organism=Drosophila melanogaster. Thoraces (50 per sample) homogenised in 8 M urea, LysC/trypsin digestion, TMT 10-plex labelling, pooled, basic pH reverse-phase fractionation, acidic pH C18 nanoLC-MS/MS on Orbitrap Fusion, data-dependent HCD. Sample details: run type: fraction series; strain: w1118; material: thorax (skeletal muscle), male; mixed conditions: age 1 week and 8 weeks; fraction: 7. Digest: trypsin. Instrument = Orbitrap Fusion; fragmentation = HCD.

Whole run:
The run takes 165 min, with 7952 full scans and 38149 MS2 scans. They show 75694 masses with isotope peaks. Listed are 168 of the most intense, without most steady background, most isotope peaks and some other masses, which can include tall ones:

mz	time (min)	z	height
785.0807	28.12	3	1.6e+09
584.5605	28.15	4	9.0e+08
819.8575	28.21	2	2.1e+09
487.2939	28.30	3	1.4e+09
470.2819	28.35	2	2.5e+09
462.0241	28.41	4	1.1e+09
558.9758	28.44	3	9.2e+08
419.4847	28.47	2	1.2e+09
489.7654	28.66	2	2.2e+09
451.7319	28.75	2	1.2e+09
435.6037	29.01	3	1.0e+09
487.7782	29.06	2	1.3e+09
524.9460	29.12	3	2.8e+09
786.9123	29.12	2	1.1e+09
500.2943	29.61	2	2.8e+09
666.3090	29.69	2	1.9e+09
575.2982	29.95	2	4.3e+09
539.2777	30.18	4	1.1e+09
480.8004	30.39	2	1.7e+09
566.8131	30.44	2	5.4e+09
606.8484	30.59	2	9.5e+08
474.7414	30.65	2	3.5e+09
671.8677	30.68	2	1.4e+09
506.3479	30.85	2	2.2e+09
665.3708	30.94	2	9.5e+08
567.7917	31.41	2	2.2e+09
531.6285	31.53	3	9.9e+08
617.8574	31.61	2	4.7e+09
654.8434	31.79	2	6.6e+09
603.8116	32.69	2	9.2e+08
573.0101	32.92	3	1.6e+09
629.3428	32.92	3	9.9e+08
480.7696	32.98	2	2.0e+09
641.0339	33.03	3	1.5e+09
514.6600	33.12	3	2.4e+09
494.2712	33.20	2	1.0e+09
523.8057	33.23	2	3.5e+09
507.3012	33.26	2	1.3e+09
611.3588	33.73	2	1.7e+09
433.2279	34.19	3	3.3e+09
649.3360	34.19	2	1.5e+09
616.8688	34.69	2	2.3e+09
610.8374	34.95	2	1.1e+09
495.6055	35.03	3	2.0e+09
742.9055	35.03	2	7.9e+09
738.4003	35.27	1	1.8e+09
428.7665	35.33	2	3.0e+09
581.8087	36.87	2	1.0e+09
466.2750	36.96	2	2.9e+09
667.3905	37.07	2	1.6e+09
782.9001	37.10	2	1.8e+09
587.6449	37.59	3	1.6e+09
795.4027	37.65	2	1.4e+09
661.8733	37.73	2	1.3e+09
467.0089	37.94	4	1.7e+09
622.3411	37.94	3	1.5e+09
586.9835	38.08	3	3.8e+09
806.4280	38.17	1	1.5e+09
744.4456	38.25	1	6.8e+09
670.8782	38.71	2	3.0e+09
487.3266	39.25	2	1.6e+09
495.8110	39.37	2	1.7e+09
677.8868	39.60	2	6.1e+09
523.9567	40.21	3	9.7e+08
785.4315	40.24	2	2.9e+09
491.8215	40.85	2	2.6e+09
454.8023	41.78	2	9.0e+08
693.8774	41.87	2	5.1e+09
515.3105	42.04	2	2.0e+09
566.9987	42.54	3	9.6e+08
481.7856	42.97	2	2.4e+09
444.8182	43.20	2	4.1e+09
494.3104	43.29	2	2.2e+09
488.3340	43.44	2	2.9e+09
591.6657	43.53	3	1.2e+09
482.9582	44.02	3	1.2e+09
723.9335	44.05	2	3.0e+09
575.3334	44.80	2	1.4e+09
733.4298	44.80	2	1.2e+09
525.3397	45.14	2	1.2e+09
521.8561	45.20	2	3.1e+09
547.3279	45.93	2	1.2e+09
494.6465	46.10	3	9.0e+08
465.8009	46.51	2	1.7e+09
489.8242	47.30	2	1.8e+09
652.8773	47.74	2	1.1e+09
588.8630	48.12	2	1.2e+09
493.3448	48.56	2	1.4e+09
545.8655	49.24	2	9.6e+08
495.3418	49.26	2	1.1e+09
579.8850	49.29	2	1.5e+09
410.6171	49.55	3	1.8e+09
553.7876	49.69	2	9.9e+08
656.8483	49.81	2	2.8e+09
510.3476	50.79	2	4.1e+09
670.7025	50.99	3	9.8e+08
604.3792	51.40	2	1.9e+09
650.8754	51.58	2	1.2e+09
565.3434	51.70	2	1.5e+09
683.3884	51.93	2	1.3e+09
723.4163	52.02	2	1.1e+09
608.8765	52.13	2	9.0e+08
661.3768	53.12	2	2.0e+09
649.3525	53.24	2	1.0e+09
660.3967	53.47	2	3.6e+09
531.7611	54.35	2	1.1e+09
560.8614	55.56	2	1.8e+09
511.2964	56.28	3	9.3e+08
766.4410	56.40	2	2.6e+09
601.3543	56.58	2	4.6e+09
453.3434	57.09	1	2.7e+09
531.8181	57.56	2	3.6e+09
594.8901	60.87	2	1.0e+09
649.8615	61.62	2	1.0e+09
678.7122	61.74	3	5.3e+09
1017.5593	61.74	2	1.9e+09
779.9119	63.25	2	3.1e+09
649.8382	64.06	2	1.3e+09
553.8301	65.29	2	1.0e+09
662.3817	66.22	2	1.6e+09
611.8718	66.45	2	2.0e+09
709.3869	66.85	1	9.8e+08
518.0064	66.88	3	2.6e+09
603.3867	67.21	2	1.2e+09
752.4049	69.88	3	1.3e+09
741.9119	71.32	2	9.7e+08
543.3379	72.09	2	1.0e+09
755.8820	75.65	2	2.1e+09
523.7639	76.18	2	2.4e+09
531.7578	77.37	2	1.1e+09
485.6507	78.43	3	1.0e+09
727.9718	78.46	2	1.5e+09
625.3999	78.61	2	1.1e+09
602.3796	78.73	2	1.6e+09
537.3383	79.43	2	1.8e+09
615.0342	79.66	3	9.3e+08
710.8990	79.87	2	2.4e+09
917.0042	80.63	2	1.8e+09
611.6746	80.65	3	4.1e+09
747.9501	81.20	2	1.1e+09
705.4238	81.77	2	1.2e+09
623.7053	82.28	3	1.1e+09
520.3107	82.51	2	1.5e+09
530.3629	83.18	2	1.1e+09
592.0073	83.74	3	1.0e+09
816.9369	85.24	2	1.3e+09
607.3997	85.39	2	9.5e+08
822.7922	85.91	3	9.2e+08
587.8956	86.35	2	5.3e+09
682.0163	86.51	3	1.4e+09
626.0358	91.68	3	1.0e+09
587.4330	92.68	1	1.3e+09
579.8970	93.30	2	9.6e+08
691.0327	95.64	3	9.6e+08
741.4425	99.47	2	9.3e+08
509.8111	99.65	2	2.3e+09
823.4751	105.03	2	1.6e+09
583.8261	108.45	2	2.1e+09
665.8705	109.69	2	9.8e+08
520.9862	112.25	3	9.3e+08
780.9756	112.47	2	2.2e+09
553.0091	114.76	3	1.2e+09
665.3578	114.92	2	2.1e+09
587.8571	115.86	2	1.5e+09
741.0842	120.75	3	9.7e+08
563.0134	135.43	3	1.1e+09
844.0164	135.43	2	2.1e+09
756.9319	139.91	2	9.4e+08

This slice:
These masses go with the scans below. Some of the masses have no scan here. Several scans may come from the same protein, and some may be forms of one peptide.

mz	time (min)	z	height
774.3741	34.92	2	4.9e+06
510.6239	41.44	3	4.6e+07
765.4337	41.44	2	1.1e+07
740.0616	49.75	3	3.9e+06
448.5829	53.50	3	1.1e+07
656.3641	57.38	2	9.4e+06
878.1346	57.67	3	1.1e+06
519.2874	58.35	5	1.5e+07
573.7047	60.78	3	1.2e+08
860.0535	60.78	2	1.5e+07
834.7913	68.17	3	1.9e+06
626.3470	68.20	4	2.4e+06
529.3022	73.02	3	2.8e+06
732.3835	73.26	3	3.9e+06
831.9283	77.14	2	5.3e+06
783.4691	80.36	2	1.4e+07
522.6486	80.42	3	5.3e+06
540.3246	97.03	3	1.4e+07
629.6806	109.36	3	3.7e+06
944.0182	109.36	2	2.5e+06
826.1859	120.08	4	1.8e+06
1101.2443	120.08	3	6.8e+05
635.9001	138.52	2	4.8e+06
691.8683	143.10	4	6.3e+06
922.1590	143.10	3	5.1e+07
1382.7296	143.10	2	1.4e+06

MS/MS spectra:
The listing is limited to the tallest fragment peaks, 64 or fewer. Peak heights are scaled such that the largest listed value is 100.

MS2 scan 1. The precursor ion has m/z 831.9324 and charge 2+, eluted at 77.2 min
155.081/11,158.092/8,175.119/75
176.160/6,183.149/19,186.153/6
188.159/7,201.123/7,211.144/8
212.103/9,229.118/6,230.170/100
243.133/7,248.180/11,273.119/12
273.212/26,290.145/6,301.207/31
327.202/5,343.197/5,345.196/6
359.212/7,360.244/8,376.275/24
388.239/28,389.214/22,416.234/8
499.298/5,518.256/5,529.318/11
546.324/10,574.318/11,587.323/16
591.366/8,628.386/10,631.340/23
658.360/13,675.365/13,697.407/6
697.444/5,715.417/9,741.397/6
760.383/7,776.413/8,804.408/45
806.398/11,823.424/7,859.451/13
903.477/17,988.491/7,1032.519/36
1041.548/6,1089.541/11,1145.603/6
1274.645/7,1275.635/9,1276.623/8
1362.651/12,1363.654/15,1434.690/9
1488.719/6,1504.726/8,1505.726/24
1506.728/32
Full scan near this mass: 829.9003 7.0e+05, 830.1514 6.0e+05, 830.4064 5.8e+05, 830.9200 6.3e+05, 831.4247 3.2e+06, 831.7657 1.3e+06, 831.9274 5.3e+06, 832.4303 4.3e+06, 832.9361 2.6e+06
Assignments:
230.170: intact tag
175.119: y1+
804.408: b5+
1032.519: b7+
301.207: b1+
388.239: b2+
273.212: a1+
631.340: y5+
389.214: y3+
903.477: b6+
1363.654: y11+ 13C
859.451: y7+
675.365: b4+
273.119: y2-NH3+
1362.651: y11+
574.318: b3+
1089.541: y9+
546.324: a3+
158.092: y1-NH3+
360.244: a2+
776.413: a5+
988.491: y8+
243.133: internal-EI
1274.645: b9+
760.383: y6+
201.123: internal-EV-CO
229.118: internal-EV
1145.603: b8+
290.145: y2+
518.256: y4+
Suggested sequence: [+229.1629]-ASWTEVEIEVDR
Confidence: very high

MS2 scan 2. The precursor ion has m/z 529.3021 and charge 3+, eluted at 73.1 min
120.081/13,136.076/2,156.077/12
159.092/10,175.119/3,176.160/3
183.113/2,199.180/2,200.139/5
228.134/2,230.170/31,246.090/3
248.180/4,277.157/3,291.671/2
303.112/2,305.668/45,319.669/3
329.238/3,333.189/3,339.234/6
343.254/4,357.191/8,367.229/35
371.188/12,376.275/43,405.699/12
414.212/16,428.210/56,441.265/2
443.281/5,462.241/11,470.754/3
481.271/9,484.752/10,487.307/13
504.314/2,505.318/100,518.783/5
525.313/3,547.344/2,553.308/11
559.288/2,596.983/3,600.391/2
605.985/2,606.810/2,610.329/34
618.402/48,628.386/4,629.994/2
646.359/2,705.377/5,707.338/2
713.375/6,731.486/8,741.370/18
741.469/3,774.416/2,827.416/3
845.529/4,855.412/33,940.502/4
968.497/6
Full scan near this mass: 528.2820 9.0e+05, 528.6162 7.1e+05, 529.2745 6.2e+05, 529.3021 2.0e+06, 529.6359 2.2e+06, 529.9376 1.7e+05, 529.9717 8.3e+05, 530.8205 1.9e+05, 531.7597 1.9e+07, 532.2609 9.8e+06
Assignments:
505.318: y2+
428.210: b5++
618.402: y3+
305.668: b3++
376.275: y1+
367.229: b1+
610.329: b3+
855.412: b5+
230.170: intact tag
741.370: b4+
487.307: y2-H2O+
371.188: b4++
553.308: b2+
159.092: W immonium
484.752: b6++
731.486: y4+
968.497: b6+
713.375: a4+
339.234: a1+
200.139: internal-NL-CO
845.529: y5+
940.502: a6+
525.313: a2+
827.416: a5+
246.090: internal-MN
277.157: b2++
228.134: internal-NL
303.112: internal-GMN
600.391: y3-H2O+
Suggested sequence: [+229.1629]-HWGMNLIEK[+229.1629]
Confidence: very high

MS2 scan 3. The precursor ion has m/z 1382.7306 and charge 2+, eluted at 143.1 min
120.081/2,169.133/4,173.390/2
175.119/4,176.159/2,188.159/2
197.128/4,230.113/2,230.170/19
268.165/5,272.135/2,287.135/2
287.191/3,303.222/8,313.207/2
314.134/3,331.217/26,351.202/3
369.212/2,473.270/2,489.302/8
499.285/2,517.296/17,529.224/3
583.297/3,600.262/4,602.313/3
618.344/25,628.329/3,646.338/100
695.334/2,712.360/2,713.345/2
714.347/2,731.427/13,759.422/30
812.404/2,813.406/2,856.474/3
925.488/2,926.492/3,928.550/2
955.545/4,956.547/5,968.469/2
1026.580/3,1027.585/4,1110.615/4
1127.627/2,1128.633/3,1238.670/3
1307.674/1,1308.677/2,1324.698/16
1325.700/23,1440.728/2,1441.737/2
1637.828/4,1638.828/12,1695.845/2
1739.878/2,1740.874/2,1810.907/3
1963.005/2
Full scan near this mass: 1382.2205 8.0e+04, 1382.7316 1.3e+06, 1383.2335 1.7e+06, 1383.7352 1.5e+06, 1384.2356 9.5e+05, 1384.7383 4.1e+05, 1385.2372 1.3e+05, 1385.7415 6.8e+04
Assignments:
646.338: b3+
759.422: b4+
331.217: b1+
618.344: a3+
1325.700: y12+ 13C
230.170: intact tag
517.296: b2+
1324.698: y12+
731.427: a4+
303.222: a1+
489.302: a2+
956.547: b6+ 13C
268.165: internal-PVA
169.133: internal-PV-CO
955.545: b6+
1637.828: y15+
175.119: y1+
197.128: internal-PV
314.134: internal-PTD
529.224: internal-PTDSGA
628.329: b3-H2O+
856.474: b5+
1026.580: b7+
583.297: y4+
499.285: b2-H2O+
272.135: y2-NH3+
925.488: y7+
1127.627: b8+
812.404: y6+
369.212: internal-PVAT
287.135: internal-SGAA
230.113: internal-TQ
1308.677: y12-NH3+ 13C
120.081: F immonium
1307.674: y12-NH3+
Suggested sequence: [+229.1629]-TWEIPVATPTDSGAAILTQFFNR
Confidence: very high

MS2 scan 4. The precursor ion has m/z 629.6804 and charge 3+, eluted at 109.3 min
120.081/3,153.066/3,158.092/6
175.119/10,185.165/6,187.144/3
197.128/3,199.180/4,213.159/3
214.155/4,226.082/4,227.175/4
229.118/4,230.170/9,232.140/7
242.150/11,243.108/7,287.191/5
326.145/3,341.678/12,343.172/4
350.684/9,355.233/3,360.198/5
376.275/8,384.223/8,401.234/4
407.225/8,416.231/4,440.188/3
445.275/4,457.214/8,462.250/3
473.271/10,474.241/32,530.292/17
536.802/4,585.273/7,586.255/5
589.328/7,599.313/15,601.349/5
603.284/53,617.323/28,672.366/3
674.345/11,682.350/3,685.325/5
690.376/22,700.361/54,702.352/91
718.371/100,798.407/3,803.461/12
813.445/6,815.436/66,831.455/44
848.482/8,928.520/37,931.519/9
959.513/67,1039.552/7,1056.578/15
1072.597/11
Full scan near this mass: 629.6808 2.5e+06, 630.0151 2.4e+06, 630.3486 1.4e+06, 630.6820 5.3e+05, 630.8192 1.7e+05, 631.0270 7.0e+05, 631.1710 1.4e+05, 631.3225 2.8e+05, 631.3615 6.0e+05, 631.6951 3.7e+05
Assignments:
718.371: b5+
702.352: y6+
959.513: b7+
815.436: y7+
700.361: b5-H2O+
603.284: y5+
831.455: b6+
928.520: y8+
474.241: y4+
617.323: b4+
690.376: a5+
530.292: b3+
1056.578: y9+
599.313: b4-H2O+
803.461: a6+
1072.597: b8+
242.150: internal-LQ
175.119: y1+
473.271: b2+
230.170: intact tag
931.519: a7+
457.214: y4-NH3+
1039.552: y9-NH3+
585.273: y5-H2O+
589.328: a4+
232.140: y2+
243.108: internal-NQ
813.445: b6-H2O+
158.092: y1-NH3+
185.165: internal-LV-CO
360.198: y3+
685.325: y6-NH3+
586.255: y5-NH3+
287.191: b1+
343.172: y3-NH3+
214.155: internal-LQ-CO
199.180: internal-LL-CO
445.275: a2+
229.118: internal-VE
227.175: internal-LL
798.407: y7-NH3+
355.233: internal-LQL
213.159: internal-LV
Suggested sequence: [+229.1629]-GWGSTLQLLVENQGR
Confidence: very high

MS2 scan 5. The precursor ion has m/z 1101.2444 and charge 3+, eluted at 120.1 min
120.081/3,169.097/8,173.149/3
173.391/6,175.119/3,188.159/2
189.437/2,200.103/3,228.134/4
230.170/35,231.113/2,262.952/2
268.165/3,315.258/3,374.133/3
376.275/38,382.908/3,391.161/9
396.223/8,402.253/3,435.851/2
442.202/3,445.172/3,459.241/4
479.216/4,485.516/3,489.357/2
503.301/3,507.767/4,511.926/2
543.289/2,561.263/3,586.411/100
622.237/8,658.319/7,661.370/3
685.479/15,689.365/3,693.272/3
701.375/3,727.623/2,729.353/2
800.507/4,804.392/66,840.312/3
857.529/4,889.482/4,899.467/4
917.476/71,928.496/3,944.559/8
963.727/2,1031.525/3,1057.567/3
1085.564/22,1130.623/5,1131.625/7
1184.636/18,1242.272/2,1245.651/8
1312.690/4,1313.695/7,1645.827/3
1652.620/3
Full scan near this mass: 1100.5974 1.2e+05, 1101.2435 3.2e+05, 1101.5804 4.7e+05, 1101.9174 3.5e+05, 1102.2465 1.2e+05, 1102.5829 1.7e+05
Assignments:
586.411: y3+
917.476: b7+
804.392: b6+
376.275: y1+
230.170: intact tag
1085.564: b9+
1184.636: b10+
685.479: y4+
391.161: internal-QFD
1245.651: y10+
396.223: internal-PAVQ
169.097: internal-PA
944.559: y7+
658.319: internal-PAVQFD
1130.623: y9+
857.529: y6+
899.467: b7-H2O+
1312.690: b11+
800.507: y5+
228.134: internal-VQ
889.482: a7+
1057.567: a9+
268.165: internal-PAV
503.301: b3+
200.103: internal-AQ
689.365: b5+
120.081: F immonium
661.370: a5+
402.253: b2+
1645.827: b14+
489.357: y2+
543.289: internal-PAVQF
Suggested sequence: [+229.1629]-TATGEDLPAVQFDAVAQLDGESGDVPLK[+229.1629]
Confidence: very high

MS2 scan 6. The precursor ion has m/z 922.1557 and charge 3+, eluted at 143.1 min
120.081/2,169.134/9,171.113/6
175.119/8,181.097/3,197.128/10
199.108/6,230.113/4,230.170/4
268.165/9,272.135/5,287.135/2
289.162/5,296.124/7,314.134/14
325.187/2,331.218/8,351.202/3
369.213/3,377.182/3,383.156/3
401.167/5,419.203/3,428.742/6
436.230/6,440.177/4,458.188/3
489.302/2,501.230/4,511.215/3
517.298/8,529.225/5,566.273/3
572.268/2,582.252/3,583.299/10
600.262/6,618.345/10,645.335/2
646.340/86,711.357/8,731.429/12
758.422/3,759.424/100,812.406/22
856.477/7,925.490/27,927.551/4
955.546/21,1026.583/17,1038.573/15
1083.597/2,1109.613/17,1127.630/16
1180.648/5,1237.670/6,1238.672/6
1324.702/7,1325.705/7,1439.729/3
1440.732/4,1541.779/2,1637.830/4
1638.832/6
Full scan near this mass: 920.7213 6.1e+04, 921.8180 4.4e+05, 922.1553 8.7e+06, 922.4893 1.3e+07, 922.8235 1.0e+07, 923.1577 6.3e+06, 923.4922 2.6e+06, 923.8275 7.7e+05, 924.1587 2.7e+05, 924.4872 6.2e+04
Same neutral mass as scan 3, at another charge and at about the same time. Recurring here: that scan's b7+, b8+, y1+, y4+, y6+, y7+, y12+ and y15+.
Assignments:
759.424: b4+
646.340: b3+
925.490: y7+
812.406: y6+
955.546: b6+
1109.613: y9+
1026.583: b7+
1127.630: b8+
1038.573: y8+
314.134: internal-PTD
731.429: a4+
618.345: a3+
197.128: internal-PV
583.299: y4+
268.165: internal-PVA
169.134: internal-PV-CO
331.218: b1+
711.357: y5+
175.119: y1+
517.298: b2+
296.124: internal-PTD-H2O
1325.705: y12+ 13C
856.477: b5+
1324.702: y12+
1238.672: y11+ 13C
1237.670: y11+
436.230: y3+
171.113: internal-VA
1638.832: y15+ 13C
199.108: internal-TP
289.162: y2+
529.225: internal-PTDSGA
272.135: y2-NH3+
401.167: internal-PTDS
1180.648: y10+
1637.830: y15+
230.170: intact tag
230.113: internal-TQ
1440.732: y13+ 13C
927.551: a6+
181.097: internal-TP-H2O
458.188: internal-PTDSG
1439.729: y13+
369.213: internal-PVAT
419.203: y3-NH3+
377.182: internal-TQF
566.273: y4-NH3+
287.135: internal-SGAA
120.081: F immonium
489.302: a2+
Suggested sequence: [+229.1629]-TWEIPVATPTDSGAAILTQFFNR
Confidence: very high

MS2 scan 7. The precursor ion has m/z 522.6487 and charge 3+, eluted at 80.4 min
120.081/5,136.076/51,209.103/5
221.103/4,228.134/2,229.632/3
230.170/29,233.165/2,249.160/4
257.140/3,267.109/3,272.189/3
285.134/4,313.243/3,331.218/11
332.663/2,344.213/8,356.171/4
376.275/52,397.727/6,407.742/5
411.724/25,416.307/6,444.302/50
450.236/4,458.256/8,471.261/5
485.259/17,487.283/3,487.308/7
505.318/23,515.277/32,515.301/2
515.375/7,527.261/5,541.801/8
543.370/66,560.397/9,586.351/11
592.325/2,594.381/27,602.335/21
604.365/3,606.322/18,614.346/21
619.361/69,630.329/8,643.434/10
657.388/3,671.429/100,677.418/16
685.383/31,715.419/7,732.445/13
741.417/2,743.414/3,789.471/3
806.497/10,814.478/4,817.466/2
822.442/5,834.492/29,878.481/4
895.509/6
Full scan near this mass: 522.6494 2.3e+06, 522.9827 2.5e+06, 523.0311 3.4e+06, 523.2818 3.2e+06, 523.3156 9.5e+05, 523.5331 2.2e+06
Assignments:
671.429: b4+
619.361: y3+
543.370: b3+
376.275: y1+
136.076: Y immonium
444.302: b2+
834.492: b5+
230.170: intact tag
505.318: y2+
602.335: y3-NH3+
732.445: y4+
331.218: b1+
643.434: a4+
806.497: a5+
715.419: y4-NH3+
515.375: a3+
487.308: y2-H2O+
416.307: a2+
895.509: y5+
878.481: y5-NH3+
228.134: internal-VQ
817.466: b5-NH3+
Suggested sequence: [+229.1629]-TLVQYLNEK[+229.1629]
Confidence: very high

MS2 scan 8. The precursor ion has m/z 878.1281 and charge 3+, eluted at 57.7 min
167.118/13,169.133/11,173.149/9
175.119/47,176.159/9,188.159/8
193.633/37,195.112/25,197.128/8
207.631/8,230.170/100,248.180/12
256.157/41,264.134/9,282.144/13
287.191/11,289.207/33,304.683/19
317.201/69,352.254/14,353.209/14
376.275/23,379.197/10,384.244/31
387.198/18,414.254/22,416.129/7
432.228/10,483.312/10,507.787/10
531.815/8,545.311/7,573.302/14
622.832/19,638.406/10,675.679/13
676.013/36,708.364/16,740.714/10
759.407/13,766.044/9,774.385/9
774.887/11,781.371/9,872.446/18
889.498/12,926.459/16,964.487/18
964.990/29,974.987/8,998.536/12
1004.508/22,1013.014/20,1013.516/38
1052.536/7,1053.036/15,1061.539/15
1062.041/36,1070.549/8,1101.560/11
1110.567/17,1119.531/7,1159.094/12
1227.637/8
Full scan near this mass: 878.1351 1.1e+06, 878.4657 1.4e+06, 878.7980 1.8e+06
Assignments:
230.170: intact tag
317.201: b1+
175.119: y1+
1013.516: y19++ 13C
1062.041: y20++ 13C
289.207: a1+
964.990: y18++ 13C
1004.508: y19-NH3++
414.254: b2+
1013.014: y19++
622.832: y11++
387.198: y3+
872.446: y16++
964.487: y18++
1053.036: y20-NH3++
1061.539: y20++
573.302: internal-PPPPPS
282.144: internal-PPS
889.498: b7+
774.887: y14++ 13C
1101.560: y21-NH3++
379.197: internal-PPPS
507.787: y9++
483.312: a3+
774.385: y14++
264.134: internal-PPS-H2O
1227.637: y11-NH3+
1052.536: y20-H2O++
Suggested sequence: [+229.1629]-SPPPPPSPVTSDTESVATLRPDR
Confidence: very high

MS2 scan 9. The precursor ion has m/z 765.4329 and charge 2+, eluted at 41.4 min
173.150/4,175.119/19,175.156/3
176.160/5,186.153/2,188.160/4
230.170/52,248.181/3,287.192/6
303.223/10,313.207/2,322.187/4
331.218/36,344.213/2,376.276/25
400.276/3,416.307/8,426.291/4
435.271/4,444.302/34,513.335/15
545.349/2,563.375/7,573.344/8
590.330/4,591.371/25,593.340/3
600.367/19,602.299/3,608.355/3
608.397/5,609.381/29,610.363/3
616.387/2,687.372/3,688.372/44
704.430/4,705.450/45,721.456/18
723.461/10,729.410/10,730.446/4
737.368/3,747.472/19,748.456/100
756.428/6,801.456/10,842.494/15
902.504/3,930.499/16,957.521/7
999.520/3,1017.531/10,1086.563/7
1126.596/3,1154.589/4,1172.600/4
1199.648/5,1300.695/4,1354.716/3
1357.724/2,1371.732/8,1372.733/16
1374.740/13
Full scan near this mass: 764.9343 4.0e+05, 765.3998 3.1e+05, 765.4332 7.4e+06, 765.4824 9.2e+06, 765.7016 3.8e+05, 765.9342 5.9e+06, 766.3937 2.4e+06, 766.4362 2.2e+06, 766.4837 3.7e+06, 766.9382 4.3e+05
Assignments:
230.170: intact tag
688.372: b4+
331.218: b1+
444.302: b2+
376.276: y1+
600.367: y3+
930.499: b6+
513.335: y2+
842.494: y5+
729.410: y4+
303.223: a1+
1017.531: b7+
801.456: b5+
573.344: b3+
416.307: a2+
957.521: y6+
1086.563: y7+
756.428: precursor-H2O++
1199.648: y8+
1154.589: b8+
426.291: b2-H2O+
999.520: b7-H2O+
902.504: a6+
1126.596: a8+
545.349: a3+
Suggested sequence: [+229.1629]-TIEDIESHK[+229.1629]
Confidence: very high

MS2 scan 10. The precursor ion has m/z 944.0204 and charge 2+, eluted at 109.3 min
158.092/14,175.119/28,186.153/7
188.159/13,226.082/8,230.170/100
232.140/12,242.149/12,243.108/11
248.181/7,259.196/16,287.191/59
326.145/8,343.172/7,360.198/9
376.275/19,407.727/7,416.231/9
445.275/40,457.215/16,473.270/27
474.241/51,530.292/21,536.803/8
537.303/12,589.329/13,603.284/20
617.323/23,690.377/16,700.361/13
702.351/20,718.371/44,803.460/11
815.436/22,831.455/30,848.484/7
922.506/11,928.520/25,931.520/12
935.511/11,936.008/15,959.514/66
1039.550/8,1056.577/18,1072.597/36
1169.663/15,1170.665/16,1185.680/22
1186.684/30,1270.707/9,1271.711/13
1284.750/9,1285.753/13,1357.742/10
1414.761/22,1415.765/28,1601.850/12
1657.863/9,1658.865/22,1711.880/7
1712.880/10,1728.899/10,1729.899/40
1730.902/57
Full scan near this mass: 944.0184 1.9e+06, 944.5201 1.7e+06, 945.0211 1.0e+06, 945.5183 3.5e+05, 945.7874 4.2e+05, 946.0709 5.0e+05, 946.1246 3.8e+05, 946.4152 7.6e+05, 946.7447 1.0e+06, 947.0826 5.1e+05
Same neutral mass as scan 4, at another charge and at about the same time. Recurring here: that scan's y2+, y3+, y4+, y5+, y6+, y7+, y8+ and y9+.
Assignments:
230.170: intact tag
959.514: b7+
287.191: b1+
474.241: y4+
718.371: b5+
445.275: a2+
1072.597: b8+
831.455: b6+
1186.684: b9+ 13C
175.119: y1+
1415.765: y13+ 13C
473.270: b2+
928.520: y8+
617.323: b4+
1414.761: y13+
1185.680: b9+
815.436: y7+
530.292: b3+
603.284: y5+
702.351: y6+
1056.577: y9+
457.215: y4-NH3+
690.377: a5+
259.196: a1+
1170.665: y10+ 13C
1169.663: y10+
936.008: precursor-NH3++ 13C
158.092: y1-NH3+
589.329: a4+
700.361: b5-H2O+
1271.711: y11+ 13C
1285.753: b10+ 13C
931.520: a7+
232.140: y2+
242.149: internal-LQ
935.511: precursor-NH3++
243.108: internal-NQ
803.460: a6+
1357.742: y12+
1284.750: b10+
360.198: y3+
1270.707: y11+
1039.550: y9-NH3+
343.172: y3-NH3+
Suggested sequence: [+229.1629]-GWGSTLQLLVENQGR
Confidence: very high

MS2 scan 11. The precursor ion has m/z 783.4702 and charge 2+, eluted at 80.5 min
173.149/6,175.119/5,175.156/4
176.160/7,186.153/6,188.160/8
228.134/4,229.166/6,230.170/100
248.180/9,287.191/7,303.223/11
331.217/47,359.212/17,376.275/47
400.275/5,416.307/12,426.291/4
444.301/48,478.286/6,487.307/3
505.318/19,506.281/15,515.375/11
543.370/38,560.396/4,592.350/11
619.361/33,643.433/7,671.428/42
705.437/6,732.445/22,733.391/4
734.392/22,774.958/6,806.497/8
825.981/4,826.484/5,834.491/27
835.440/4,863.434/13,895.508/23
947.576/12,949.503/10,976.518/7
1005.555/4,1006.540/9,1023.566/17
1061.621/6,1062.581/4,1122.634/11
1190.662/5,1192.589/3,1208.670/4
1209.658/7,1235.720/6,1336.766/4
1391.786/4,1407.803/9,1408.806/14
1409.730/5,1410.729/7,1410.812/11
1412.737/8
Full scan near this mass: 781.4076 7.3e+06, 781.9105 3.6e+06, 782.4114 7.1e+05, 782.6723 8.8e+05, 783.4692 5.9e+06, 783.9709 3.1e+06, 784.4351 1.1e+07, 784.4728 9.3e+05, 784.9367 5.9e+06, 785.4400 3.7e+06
The same neutral mass as scan 7, in a different charge state and at about the same time. Recurring here: that scan's b3+, b4+, b5+, y1+, y2+, y3+, y4+ and y5+.
Assignments:
230.170: intact tag
444.301: b2+
376.275: y1+
331.217: b1+
671.428: b4+
543.370: b3+
619.361: y3+
834.491: b5+
895.508: y5+
732.445: y4+
505.318: y2+
1023.566: y6+
416.307: a2+
947.576: b6+
1122.634: y7+
515.375: a3+
303.223: a1+
1006.540: y6-NH3+
806.497: a5+
643.433: a4+
1235.720: y8+
1061.621: b7+
774.958: precursor-NH3++
1190.662: b8+
426.291: b2-H2O+
228.134: internal-VQ
1005.555: y6-H2O+
487.307: y2-H2O+
Suggested sequence: [+229.1629]-TLVQYLNEK[+229.1629]
Confidence: very high
Further peaks fit a co-eluting peptide: [+229.1629]-EFIDELSEK[+229.1629] (2+, m/z 784.43): b2+ 506.281, y3+ 592.350, y4+ 705.437, b4+ 734.392, b5+ 863.434, y6+ 949.503, b6+ 976.518, y7+ 1062.581, b8+ 1192.589, y8+ 1209.658

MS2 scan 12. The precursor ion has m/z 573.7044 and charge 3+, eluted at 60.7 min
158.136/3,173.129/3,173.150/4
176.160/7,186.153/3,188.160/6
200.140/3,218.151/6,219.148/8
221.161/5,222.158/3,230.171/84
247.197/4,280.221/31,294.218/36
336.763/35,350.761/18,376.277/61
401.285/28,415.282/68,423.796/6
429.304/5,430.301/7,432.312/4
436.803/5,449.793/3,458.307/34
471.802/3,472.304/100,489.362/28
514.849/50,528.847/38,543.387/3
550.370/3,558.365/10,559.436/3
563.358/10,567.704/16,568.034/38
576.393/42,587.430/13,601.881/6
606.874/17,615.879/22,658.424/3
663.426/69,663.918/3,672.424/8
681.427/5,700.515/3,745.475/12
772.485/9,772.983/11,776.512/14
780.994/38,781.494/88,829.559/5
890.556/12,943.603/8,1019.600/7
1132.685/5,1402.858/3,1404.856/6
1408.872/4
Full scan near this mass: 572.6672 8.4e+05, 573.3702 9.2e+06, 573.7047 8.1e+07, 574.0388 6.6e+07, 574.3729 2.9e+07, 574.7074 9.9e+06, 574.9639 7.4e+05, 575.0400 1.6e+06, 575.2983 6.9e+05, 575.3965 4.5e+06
Assignments:
472.304: b4++
230.171: intact tag
663.426: y4+
415.282: b3++
376.277: y1+
576.393: y3+
568.034: precursor-NH3+++
528.847: b5++
294.218: b1++
489.362: y2+
615.879: b7++
350.761: b2++
606.874: b7-H2O++
567.704: precursor-H2O+++
776.512: y5+
587.430: b1+
890.556: y6+
563.358: b6-H2O++
943.603: b4+
672.424: b8++
1019.600: y7+
1132.685: y8+
829.559: b3+
700.515: b2+
559.436: a1+
Suggested sequence: [+229.1629]-K[+229.1629]IENLSSLK[+229.1629]
Confidence: very high

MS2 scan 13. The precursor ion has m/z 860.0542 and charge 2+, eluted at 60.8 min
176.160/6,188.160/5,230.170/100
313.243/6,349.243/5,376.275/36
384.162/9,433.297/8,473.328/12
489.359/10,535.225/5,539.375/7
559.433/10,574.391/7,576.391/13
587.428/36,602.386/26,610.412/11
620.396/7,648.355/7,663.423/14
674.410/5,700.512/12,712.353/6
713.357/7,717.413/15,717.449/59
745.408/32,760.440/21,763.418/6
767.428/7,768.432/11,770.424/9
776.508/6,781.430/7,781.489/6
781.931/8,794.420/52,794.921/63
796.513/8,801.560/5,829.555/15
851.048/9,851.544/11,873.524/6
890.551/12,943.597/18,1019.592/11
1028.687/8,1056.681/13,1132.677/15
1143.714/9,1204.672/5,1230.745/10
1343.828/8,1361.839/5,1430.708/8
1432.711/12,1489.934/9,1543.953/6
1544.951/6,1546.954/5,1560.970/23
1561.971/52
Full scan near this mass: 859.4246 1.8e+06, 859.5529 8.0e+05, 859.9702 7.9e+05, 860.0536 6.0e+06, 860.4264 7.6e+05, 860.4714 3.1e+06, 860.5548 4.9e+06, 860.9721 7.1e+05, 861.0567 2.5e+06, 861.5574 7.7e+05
The same neutral mass as scan 12, at another charge and at about the same time. Shared peaks include that scan's y1+, y2+, y3+, y4+, y5+, y6+, y7+ and y8+.
Assignments:
230.170: intact tag
376.275: y1+
587.428: b1+
943.597: b4+
1132.677: y8+
829.555: b3+
663.423: y4+
1056.681: b5+
576.391: y3+
700.512: b2+
890.551: y6+
851.544: precursor-NH3++
1019.592: y7+
559.433: a1+
1230.745: b7+
489.359: y2+
851.048: precursor-H2O++
1143.714: b6+
1028.687: a5+
1343.828: b8+
776.508: y5+
873.524: y6-NH3+
801.560: a3+
Suggested sequence: [+229.1629]-K[+229.1629]IENLSSLK[+229.1629]
Confidence: very high

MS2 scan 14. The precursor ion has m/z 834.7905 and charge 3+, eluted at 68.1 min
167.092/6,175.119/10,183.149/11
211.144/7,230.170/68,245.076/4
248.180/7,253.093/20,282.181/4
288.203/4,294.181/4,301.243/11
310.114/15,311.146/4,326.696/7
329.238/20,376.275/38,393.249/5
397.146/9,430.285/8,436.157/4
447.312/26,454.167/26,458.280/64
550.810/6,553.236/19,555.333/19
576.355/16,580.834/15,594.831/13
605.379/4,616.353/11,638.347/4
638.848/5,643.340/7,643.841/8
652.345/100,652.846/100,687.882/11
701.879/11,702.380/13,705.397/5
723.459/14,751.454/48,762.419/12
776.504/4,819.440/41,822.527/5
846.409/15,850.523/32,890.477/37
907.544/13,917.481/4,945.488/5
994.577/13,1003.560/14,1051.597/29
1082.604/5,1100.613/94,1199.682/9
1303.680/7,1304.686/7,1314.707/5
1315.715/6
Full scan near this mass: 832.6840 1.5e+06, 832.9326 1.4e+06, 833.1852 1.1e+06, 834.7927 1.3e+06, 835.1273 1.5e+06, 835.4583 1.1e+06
Assignments:
652.846: b11++ 13C
652.345: b11++
1100.613: y9+
230.170: intact tag
458.280: b2+
751.454: b5+
819.440: y6+
376.275: y1+
890.477: y7+
850.523: b6+
1051.597: b9+
447.312: y2+
253.093: internal-HD
329.238: b1+
555.333: b3+
576.355: y3+
310.114: internal-GHD
1003.560: y8+
723.459: a5+
907.544: b7+
994.577: b8+
702.380: b12++ 13C
594.831: b10++
762.419: y5+
301.243: a1+
701.879: b12++
183.149: internal-PL-CO
397.146: internal-SGHD
1199.682: y10+
643.841: b11-H2O++ 13C
430.285: a2+
1304.686: b11+ 13C
211.144: internal-PL
643.340: b11-H2O++
1303.680: b11+
1315.715: y11+ 13C
550.810: y9++
705.397: y4+
822.527: a6+
1082.604: y9-H2O+
1314.707: y11+
393.249: internal-PPVV
282.181: internal-PLA
294.181: internal-PPV
917.481: y17-NH3++
Suggested sequence: [+229.1629]-VEPPVVGSGHDVPLAGGEEAK[+229.1629]
Confidence: very high

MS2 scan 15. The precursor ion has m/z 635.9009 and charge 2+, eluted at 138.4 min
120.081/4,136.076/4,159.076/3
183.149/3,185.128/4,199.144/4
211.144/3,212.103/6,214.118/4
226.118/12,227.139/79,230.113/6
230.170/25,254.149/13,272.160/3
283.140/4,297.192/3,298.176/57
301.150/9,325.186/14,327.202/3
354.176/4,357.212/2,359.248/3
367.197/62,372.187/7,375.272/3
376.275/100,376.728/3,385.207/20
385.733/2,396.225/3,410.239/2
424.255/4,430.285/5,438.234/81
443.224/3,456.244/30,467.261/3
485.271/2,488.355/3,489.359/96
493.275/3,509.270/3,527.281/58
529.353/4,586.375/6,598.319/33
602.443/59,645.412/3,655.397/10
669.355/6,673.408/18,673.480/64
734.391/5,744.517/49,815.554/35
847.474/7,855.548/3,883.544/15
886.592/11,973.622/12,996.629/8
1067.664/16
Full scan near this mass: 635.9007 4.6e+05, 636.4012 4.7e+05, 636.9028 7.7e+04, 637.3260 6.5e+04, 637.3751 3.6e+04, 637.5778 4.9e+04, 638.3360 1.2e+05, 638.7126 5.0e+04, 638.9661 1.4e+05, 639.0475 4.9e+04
Assignments:
376.275: y1+
489.359: y2+
438.234: b5-H2O+
227.139: b2+
673.480: y4+
367.197: b4-H2O+
602.443: y3+
527.281: b6+
298.176: b3+
744.517: y5+
815.554: y6+
598.319: b7+
456.244: b5+
230.170: intact tag
385.207: b4+
254.149: internal-LAS-H2O
973.622: y8+
886.592: y7+
301.150: internal-ASAA
230.113: internal-ASA
669.355: b8+
212.103: internal-ASA-H2O
214.118: internal-AAA
199.144: a2+
185.128: internal-LA
159.076: internal-AS
509.270: b6-H2O+
272.160: internal-LAS
327.202: internal-AAAL
359.248: y1-NH3+
357.212: a4+
Suggested sequence: [+42.0106]-ALASAAAALLK[+229.1629]
Confidence: very high

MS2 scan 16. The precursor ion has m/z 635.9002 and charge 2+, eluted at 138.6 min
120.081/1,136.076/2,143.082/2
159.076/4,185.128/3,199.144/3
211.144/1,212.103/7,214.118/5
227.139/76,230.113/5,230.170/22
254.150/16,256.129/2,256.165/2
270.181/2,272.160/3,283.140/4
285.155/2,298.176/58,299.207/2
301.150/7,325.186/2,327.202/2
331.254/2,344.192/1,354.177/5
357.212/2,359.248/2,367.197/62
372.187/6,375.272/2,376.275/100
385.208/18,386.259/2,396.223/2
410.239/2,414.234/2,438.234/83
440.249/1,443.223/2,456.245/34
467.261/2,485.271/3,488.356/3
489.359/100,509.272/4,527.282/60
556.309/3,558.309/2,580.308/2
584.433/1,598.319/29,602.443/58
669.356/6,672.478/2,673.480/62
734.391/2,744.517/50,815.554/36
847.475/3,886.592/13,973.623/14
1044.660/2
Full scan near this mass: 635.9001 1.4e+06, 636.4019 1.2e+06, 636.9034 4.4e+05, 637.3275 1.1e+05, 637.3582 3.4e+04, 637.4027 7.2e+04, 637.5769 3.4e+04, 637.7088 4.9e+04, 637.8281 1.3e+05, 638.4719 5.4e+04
Same precursor as scan 15 and at about the same time. Shared peaks include that scan's y1+, y2+, y3+, y4+, y5+, y6+, y7+ and y8+.
Assignments:
489.359: y2+
376.275: y1+
438.234: b5-H2O+
227.139: b2+
673.480: y4+
367.197: b4-H2O+
527.282: b6+
298.176: b3+
602.443: y3+
744.517: y5+
815.554: y6+
456.245: b5+
598.319: b7+
230.170: intact tag
385.208: b4+
254.150: internal-LAS-H2O
973.623: y8+
886.592: y7+
212.103: internal-ASA-H2O
301.150: internal-ASAA
669.356: b8+
230.113: internal-ASA
214.118: internal-AAA
509.272: b6-H2O+
159.076: internal-AS
199.144: a2+
272.160: internal-LAS
185.128: internal-LA
256.165: internal-AAL
359.248: y1-NH3+
327.202: internal-AAAL
270.181: a3+
285.155: internal-AAAA
357.212: a4+
580.308: b7-H2O+
143.082: internal-AA
1044.660: y9+
584.433: y3-H2O+
Suggested sequence: [+42.0106]-ALASAAAALLK[+229.1629]
Confidence: very high

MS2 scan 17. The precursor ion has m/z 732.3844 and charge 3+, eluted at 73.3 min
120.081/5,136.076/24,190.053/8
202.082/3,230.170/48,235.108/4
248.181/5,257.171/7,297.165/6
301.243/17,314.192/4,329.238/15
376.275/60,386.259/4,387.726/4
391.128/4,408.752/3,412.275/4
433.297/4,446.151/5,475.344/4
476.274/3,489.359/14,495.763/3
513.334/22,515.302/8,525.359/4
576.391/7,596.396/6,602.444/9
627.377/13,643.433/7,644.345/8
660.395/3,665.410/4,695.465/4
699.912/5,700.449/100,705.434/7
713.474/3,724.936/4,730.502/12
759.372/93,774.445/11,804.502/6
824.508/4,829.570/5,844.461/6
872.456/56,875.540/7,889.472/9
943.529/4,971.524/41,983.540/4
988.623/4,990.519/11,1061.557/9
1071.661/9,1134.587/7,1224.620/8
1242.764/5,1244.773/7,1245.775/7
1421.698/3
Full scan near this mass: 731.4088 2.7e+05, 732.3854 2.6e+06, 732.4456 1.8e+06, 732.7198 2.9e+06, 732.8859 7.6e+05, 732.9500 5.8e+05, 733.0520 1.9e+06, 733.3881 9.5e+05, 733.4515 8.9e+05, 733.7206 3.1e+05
Assignments:
759.372: b5+
376.275: y1+
872.456: b6+
230.170: intact tag
971.524: b7+
136.076: Y immonium
513.334: y2+
301.243: a1+
329.238: b1+
627.377: y3+
774.445: y4+
990.519: y6+
1061.557: y7+
889.472: y5+
1224.620: y8+
515.302: b3+
644.345: b4+
257.171: y2++
1134.587: b8+
844.461: a6+
120.081: F immonium
235.108: internal-YA
943.529: a7+
386.259: b2+
387.726: y4++
314.192: y3++
1421.698: b11+
495.763: y6++
Suggested sequence: [+229.1629]-VGEEDIVYATDFNHK[+229.1629]
Confidence: very high

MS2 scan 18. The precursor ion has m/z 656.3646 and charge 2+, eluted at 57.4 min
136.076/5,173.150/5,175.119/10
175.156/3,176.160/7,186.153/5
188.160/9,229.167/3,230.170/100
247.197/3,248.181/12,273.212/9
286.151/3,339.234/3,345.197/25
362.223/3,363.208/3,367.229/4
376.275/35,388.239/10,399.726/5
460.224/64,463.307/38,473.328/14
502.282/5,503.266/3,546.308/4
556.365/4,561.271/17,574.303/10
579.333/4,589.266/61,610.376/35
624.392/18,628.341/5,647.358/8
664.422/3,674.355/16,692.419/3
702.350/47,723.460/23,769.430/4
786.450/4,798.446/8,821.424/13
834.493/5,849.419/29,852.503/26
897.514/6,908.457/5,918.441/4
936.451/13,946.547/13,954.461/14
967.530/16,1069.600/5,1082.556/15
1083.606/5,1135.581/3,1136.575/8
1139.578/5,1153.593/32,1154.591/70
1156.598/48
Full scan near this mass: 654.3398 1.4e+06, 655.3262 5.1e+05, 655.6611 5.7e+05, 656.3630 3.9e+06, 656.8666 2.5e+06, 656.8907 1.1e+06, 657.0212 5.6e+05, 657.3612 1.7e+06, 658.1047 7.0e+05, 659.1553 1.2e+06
Assignments:
230.170: intact tag
460.224: b2+
589.266: b3+
702.350: b4+
463.307: y2+
610.376: y3+
376.275: y1+
849.419: b5+
852.503: y5+
345.197: b1+
723.460: y4+
561.271: a3+
674.355: a4+
967.530: y6+
821.424: a5+
936.451: b6+
647.358: precursor-H2O++
834.493: y5-H2O+
908.457: a6+
918.441: b6-H2O+
Suggested sequence: [+229.1629]-DDELFSK[+229.1629]
Confidence: very high

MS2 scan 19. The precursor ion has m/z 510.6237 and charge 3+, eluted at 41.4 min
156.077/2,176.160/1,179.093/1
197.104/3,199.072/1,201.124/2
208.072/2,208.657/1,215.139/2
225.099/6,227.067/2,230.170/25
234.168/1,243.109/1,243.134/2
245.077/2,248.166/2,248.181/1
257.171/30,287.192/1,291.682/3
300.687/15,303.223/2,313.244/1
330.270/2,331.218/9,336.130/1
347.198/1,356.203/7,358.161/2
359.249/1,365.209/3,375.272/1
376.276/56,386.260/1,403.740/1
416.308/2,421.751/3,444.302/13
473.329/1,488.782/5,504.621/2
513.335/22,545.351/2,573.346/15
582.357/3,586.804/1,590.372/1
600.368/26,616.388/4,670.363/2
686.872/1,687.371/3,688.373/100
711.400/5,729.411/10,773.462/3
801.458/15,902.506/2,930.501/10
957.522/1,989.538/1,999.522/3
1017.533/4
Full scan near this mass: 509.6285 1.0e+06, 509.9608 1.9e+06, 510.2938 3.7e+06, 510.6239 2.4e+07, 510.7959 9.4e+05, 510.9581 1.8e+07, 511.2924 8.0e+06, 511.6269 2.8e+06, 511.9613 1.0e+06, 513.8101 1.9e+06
The same neutral mass as scan 9, at another charge and at about the same time. Shared peaks include scan 9's b5+, b6+, b7+, y1+, y2+, y3+, y4+ and y6+.
Assignments:
688.373: b4+
376.276: y1+
257.171: y2++
600.368: y3+
230.170: intact tag
513.335: y2+
300.687: y3++
801.458: b5+
573.346: b3+
444.302: b2+
930.501: b6+
729.411: y4+
331.218: b1+
356.203: y4-H2O++
225.099: internal-SH
711.400: y4-H2O+
1017.533: b7+
291.682: y3-H2O++
421.751: y5++
365.209: y4++
582.357: y3-H2O+
999.522: b7-H2O+
197.104: internal-SH-CO
773.462: a5+
416.308: a2+
670.363: b4-H2O+
902.506: a6+
545.351: a3+
303.223: a1+
215.139: internal-IE-CO
243.134: internal-IE
504.621: precursor-H2O+++
245.077: internal-ED
358.161: internal-IED
227.067: internal-ED-H2O
989.538: a7+
359.249: y1-NH3+
957.522: y6+
Suggested sequence: [+229.1629]-TIEDIESHK[+229.1629]
Confidence: very high

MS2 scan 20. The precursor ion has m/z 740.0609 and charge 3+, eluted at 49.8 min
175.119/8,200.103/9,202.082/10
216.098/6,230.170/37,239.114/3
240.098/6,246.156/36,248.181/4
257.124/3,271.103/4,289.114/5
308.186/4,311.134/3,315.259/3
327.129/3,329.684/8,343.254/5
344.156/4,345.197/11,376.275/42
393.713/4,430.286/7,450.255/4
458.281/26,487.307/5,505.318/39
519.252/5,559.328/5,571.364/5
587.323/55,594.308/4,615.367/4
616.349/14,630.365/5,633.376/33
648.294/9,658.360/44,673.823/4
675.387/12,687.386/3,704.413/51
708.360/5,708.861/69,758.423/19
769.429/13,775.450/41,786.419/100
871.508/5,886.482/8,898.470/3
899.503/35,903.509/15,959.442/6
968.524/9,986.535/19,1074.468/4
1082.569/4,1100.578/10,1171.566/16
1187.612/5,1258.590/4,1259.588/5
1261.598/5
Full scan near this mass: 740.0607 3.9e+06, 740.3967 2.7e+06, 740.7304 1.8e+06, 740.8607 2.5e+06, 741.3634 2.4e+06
Assignments:
786.419: b5+
587.323: b3+
704.413: y4+
658.360: b4+
376.275: y1+
775.450: y5+
505.318: y2+
230.170: intact tag
899.503: b6+
633.376: y3+
458.281: b2+
758.423: y5-NH3+
986.535: b7+
903.509: y6+
616.349: y3-NH3+
345.197: b1+
202.082: internal-SN
1100.578: b8+
968.524: b7-H2O+
200.103: internal-AQ
886.482: y6-NH3+
430.286: a2+
216.098: internal-SQ
559.328: a3+
1187.612: b9+
289.114: internal-SNS
871.508: a6+
630.365: a4+
487.307: y2-H2O+
615.367: y3-H2O+
308.186: y3-H2O++
271.103: internal-SNS-H2O
1082.569: b8-H2O+
344.156: internal-SQQ
257.124: internal-QQ
687.386: y4-NH3+
Suggested sequence: [+229.1629]-DLEAQLSNSQQAAQEK[+229.1629]
Confidence: very high

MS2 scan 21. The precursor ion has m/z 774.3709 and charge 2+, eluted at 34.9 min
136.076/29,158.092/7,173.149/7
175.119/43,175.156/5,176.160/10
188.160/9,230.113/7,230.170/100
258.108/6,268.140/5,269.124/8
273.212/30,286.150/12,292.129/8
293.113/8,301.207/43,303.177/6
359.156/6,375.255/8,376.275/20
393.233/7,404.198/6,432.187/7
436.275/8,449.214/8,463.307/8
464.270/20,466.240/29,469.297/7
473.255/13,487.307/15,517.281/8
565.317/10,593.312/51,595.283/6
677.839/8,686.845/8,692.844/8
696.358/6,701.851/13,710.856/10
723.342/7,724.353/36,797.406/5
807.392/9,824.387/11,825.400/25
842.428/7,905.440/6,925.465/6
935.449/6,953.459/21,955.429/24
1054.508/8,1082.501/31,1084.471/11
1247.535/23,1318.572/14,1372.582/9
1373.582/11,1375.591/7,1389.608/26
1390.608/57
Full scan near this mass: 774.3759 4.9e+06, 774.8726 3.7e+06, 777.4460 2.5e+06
Assignments:
230.170: intact tag
593.312: b3+
301.207: b1+
175.119: y1+
724.353: b4+
1082.501: b7+
273.212: a1+
136.076: Y immonium
466.240: y3+
825.400: b5+
955.429: y7+
1247.535: y9+
953.459: b6+
464.270: b2+
286.150: y2-NH3+
1084.471: y8+
824.387: y6+
565.317: a3+
807.392: b5-H2O+
293.113: internal-YE
436.275: a2+
1054.508: a7+
449.214: y3-NH3+
292.129: internal-YQ
158.092: y1-NH3+
723.342: y5+
230.113: internal-TQ
925.465: a6+
303.177: y2+
595.283: y4+
359.156: internal-TQE
696.358: a4+
935.449: b6-H2O+
258.108: internal-QE
797.406: a5+
Suggested sequence: [+229.1629]-AYEMTQEYQR
Confidence: very high

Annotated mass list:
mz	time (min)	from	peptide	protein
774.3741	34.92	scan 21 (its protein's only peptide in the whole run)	[+229.1629]-AYEMTQEYQR	FI17836p1 (Q9VCR4) (rests on one peptide)
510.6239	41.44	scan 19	[+229.1629]-TIEDIESHK[+229.1629]	pot
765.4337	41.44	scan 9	[+229.1629]-TIEDIESHK[+229.1629]	pot
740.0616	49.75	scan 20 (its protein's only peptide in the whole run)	[+229.1629]-DLEAQLSNSQQAAQEK[+229.1629]	RE58741p (Q32KE8) (rests on one peptide)
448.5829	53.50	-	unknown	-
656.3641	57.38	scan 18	[+229.1629]-DDELFSK[+229.1629]	Rme-8
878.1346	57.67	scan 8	[+229.1629]-SPPPPPSPVTSDTESVATLRPDR	pot
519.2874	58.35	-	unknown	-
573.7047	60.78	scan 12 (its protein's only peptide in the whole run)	[+229.1629]-K[+229.1629]IENLSSLK[+229.1629]	sds22 (rests on one peptide)
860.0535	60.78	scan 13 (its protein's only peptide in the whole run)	[+229.1629]-K[+229.1629]IENLSSLK[+229.1629]	sds22 (rests on one peptide)
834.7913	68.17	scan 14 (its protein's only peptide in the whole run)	[+229.1629]-VEPPVVGSGHDVPLAGGEEAK[+229.1629]	Alk (rests on one peptide)
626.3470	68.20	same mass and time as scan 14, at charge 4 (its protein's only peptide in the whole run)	[+229.1629]-VEPPVVGSGHDVPLAGGEEAK[+229.1629]	Alk (rests on one peptide)
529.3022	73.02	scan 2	[+229.1629]-HWGMNLIEK[+229.1629]	Rme-8
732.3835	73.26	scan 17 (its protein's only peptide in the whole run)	[+229.1629]-VGEEDIVYATDFNHK[+229.1629]	Cpsf100 (rests on one peptide)
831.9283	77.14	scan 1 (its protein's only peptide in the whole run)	[+229.1629]-ASWTEVEIEVDR	FI07842p (B5RJP0) (rests on one peptide)
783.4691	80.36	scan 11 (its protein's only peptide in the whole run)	[+229.1629]-TLVQYLNEK[+229.1629]	SmydA-9 (rests on one peptide)
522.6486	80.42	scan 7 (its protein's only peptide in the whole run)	[+229.1629]-TLVQYLNEK[+229.1629]	SmydA-9 (rests on one peptide)
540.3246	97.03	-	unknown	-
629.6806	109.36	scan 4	[+229.1629]-GWGSTLQLLVENQGR	Gal
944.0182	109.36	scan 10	[+229.1629]-GWGSTLQLLVENQGR	Gal
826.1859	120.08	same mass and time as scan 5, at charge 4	[+229.1629]-TATGEDLPAVQFDAVAQLDGESGDVPLK[+229.1629]	Gal
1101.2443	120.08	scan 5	[+229.1629]-TATGEDLPAVQFDAVAQLDGESGDVPLK[+229.1629]	Gal
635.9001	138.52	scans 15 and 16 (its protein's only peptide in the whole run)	[+42.0106]-ALASAAAALLK[+229.1629]	SD21944p (Q8MSQ2) (rests on one peptide)
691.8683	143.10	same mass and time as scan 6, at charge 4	[+229.1629]-TWEIPVATPTDSGAAILTQFFNR	glob1
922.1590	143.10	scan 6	[+229.1629]-TWEIPVATPTDSGAAILTQFFNR	glob1
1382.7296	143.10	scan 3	[+229.1629]-TWEIPVATPTDSGAAILTQFFNR	glob1

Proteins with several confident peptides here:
- Scans 2 and 18: 2 peptides of Receptor mediated endocytosis 8, isoform A (Rme-8, A1Z7S0). These scans cover residues 715-723 and 1410-1416 of its 2408 residues.
- Scans 4, 5 and 10: 2 peptides of Beta galactosidase, isoform A (Gal, Q9VMJ5). These scans cover residues 489-503 and 645-672 of its 672 residues.
- Scans 8, 9 and 19: 2 peptides of GH09980p (pot, Q9VYS2). These scans cover residues 375-397 and 536-544 of its 963 residues.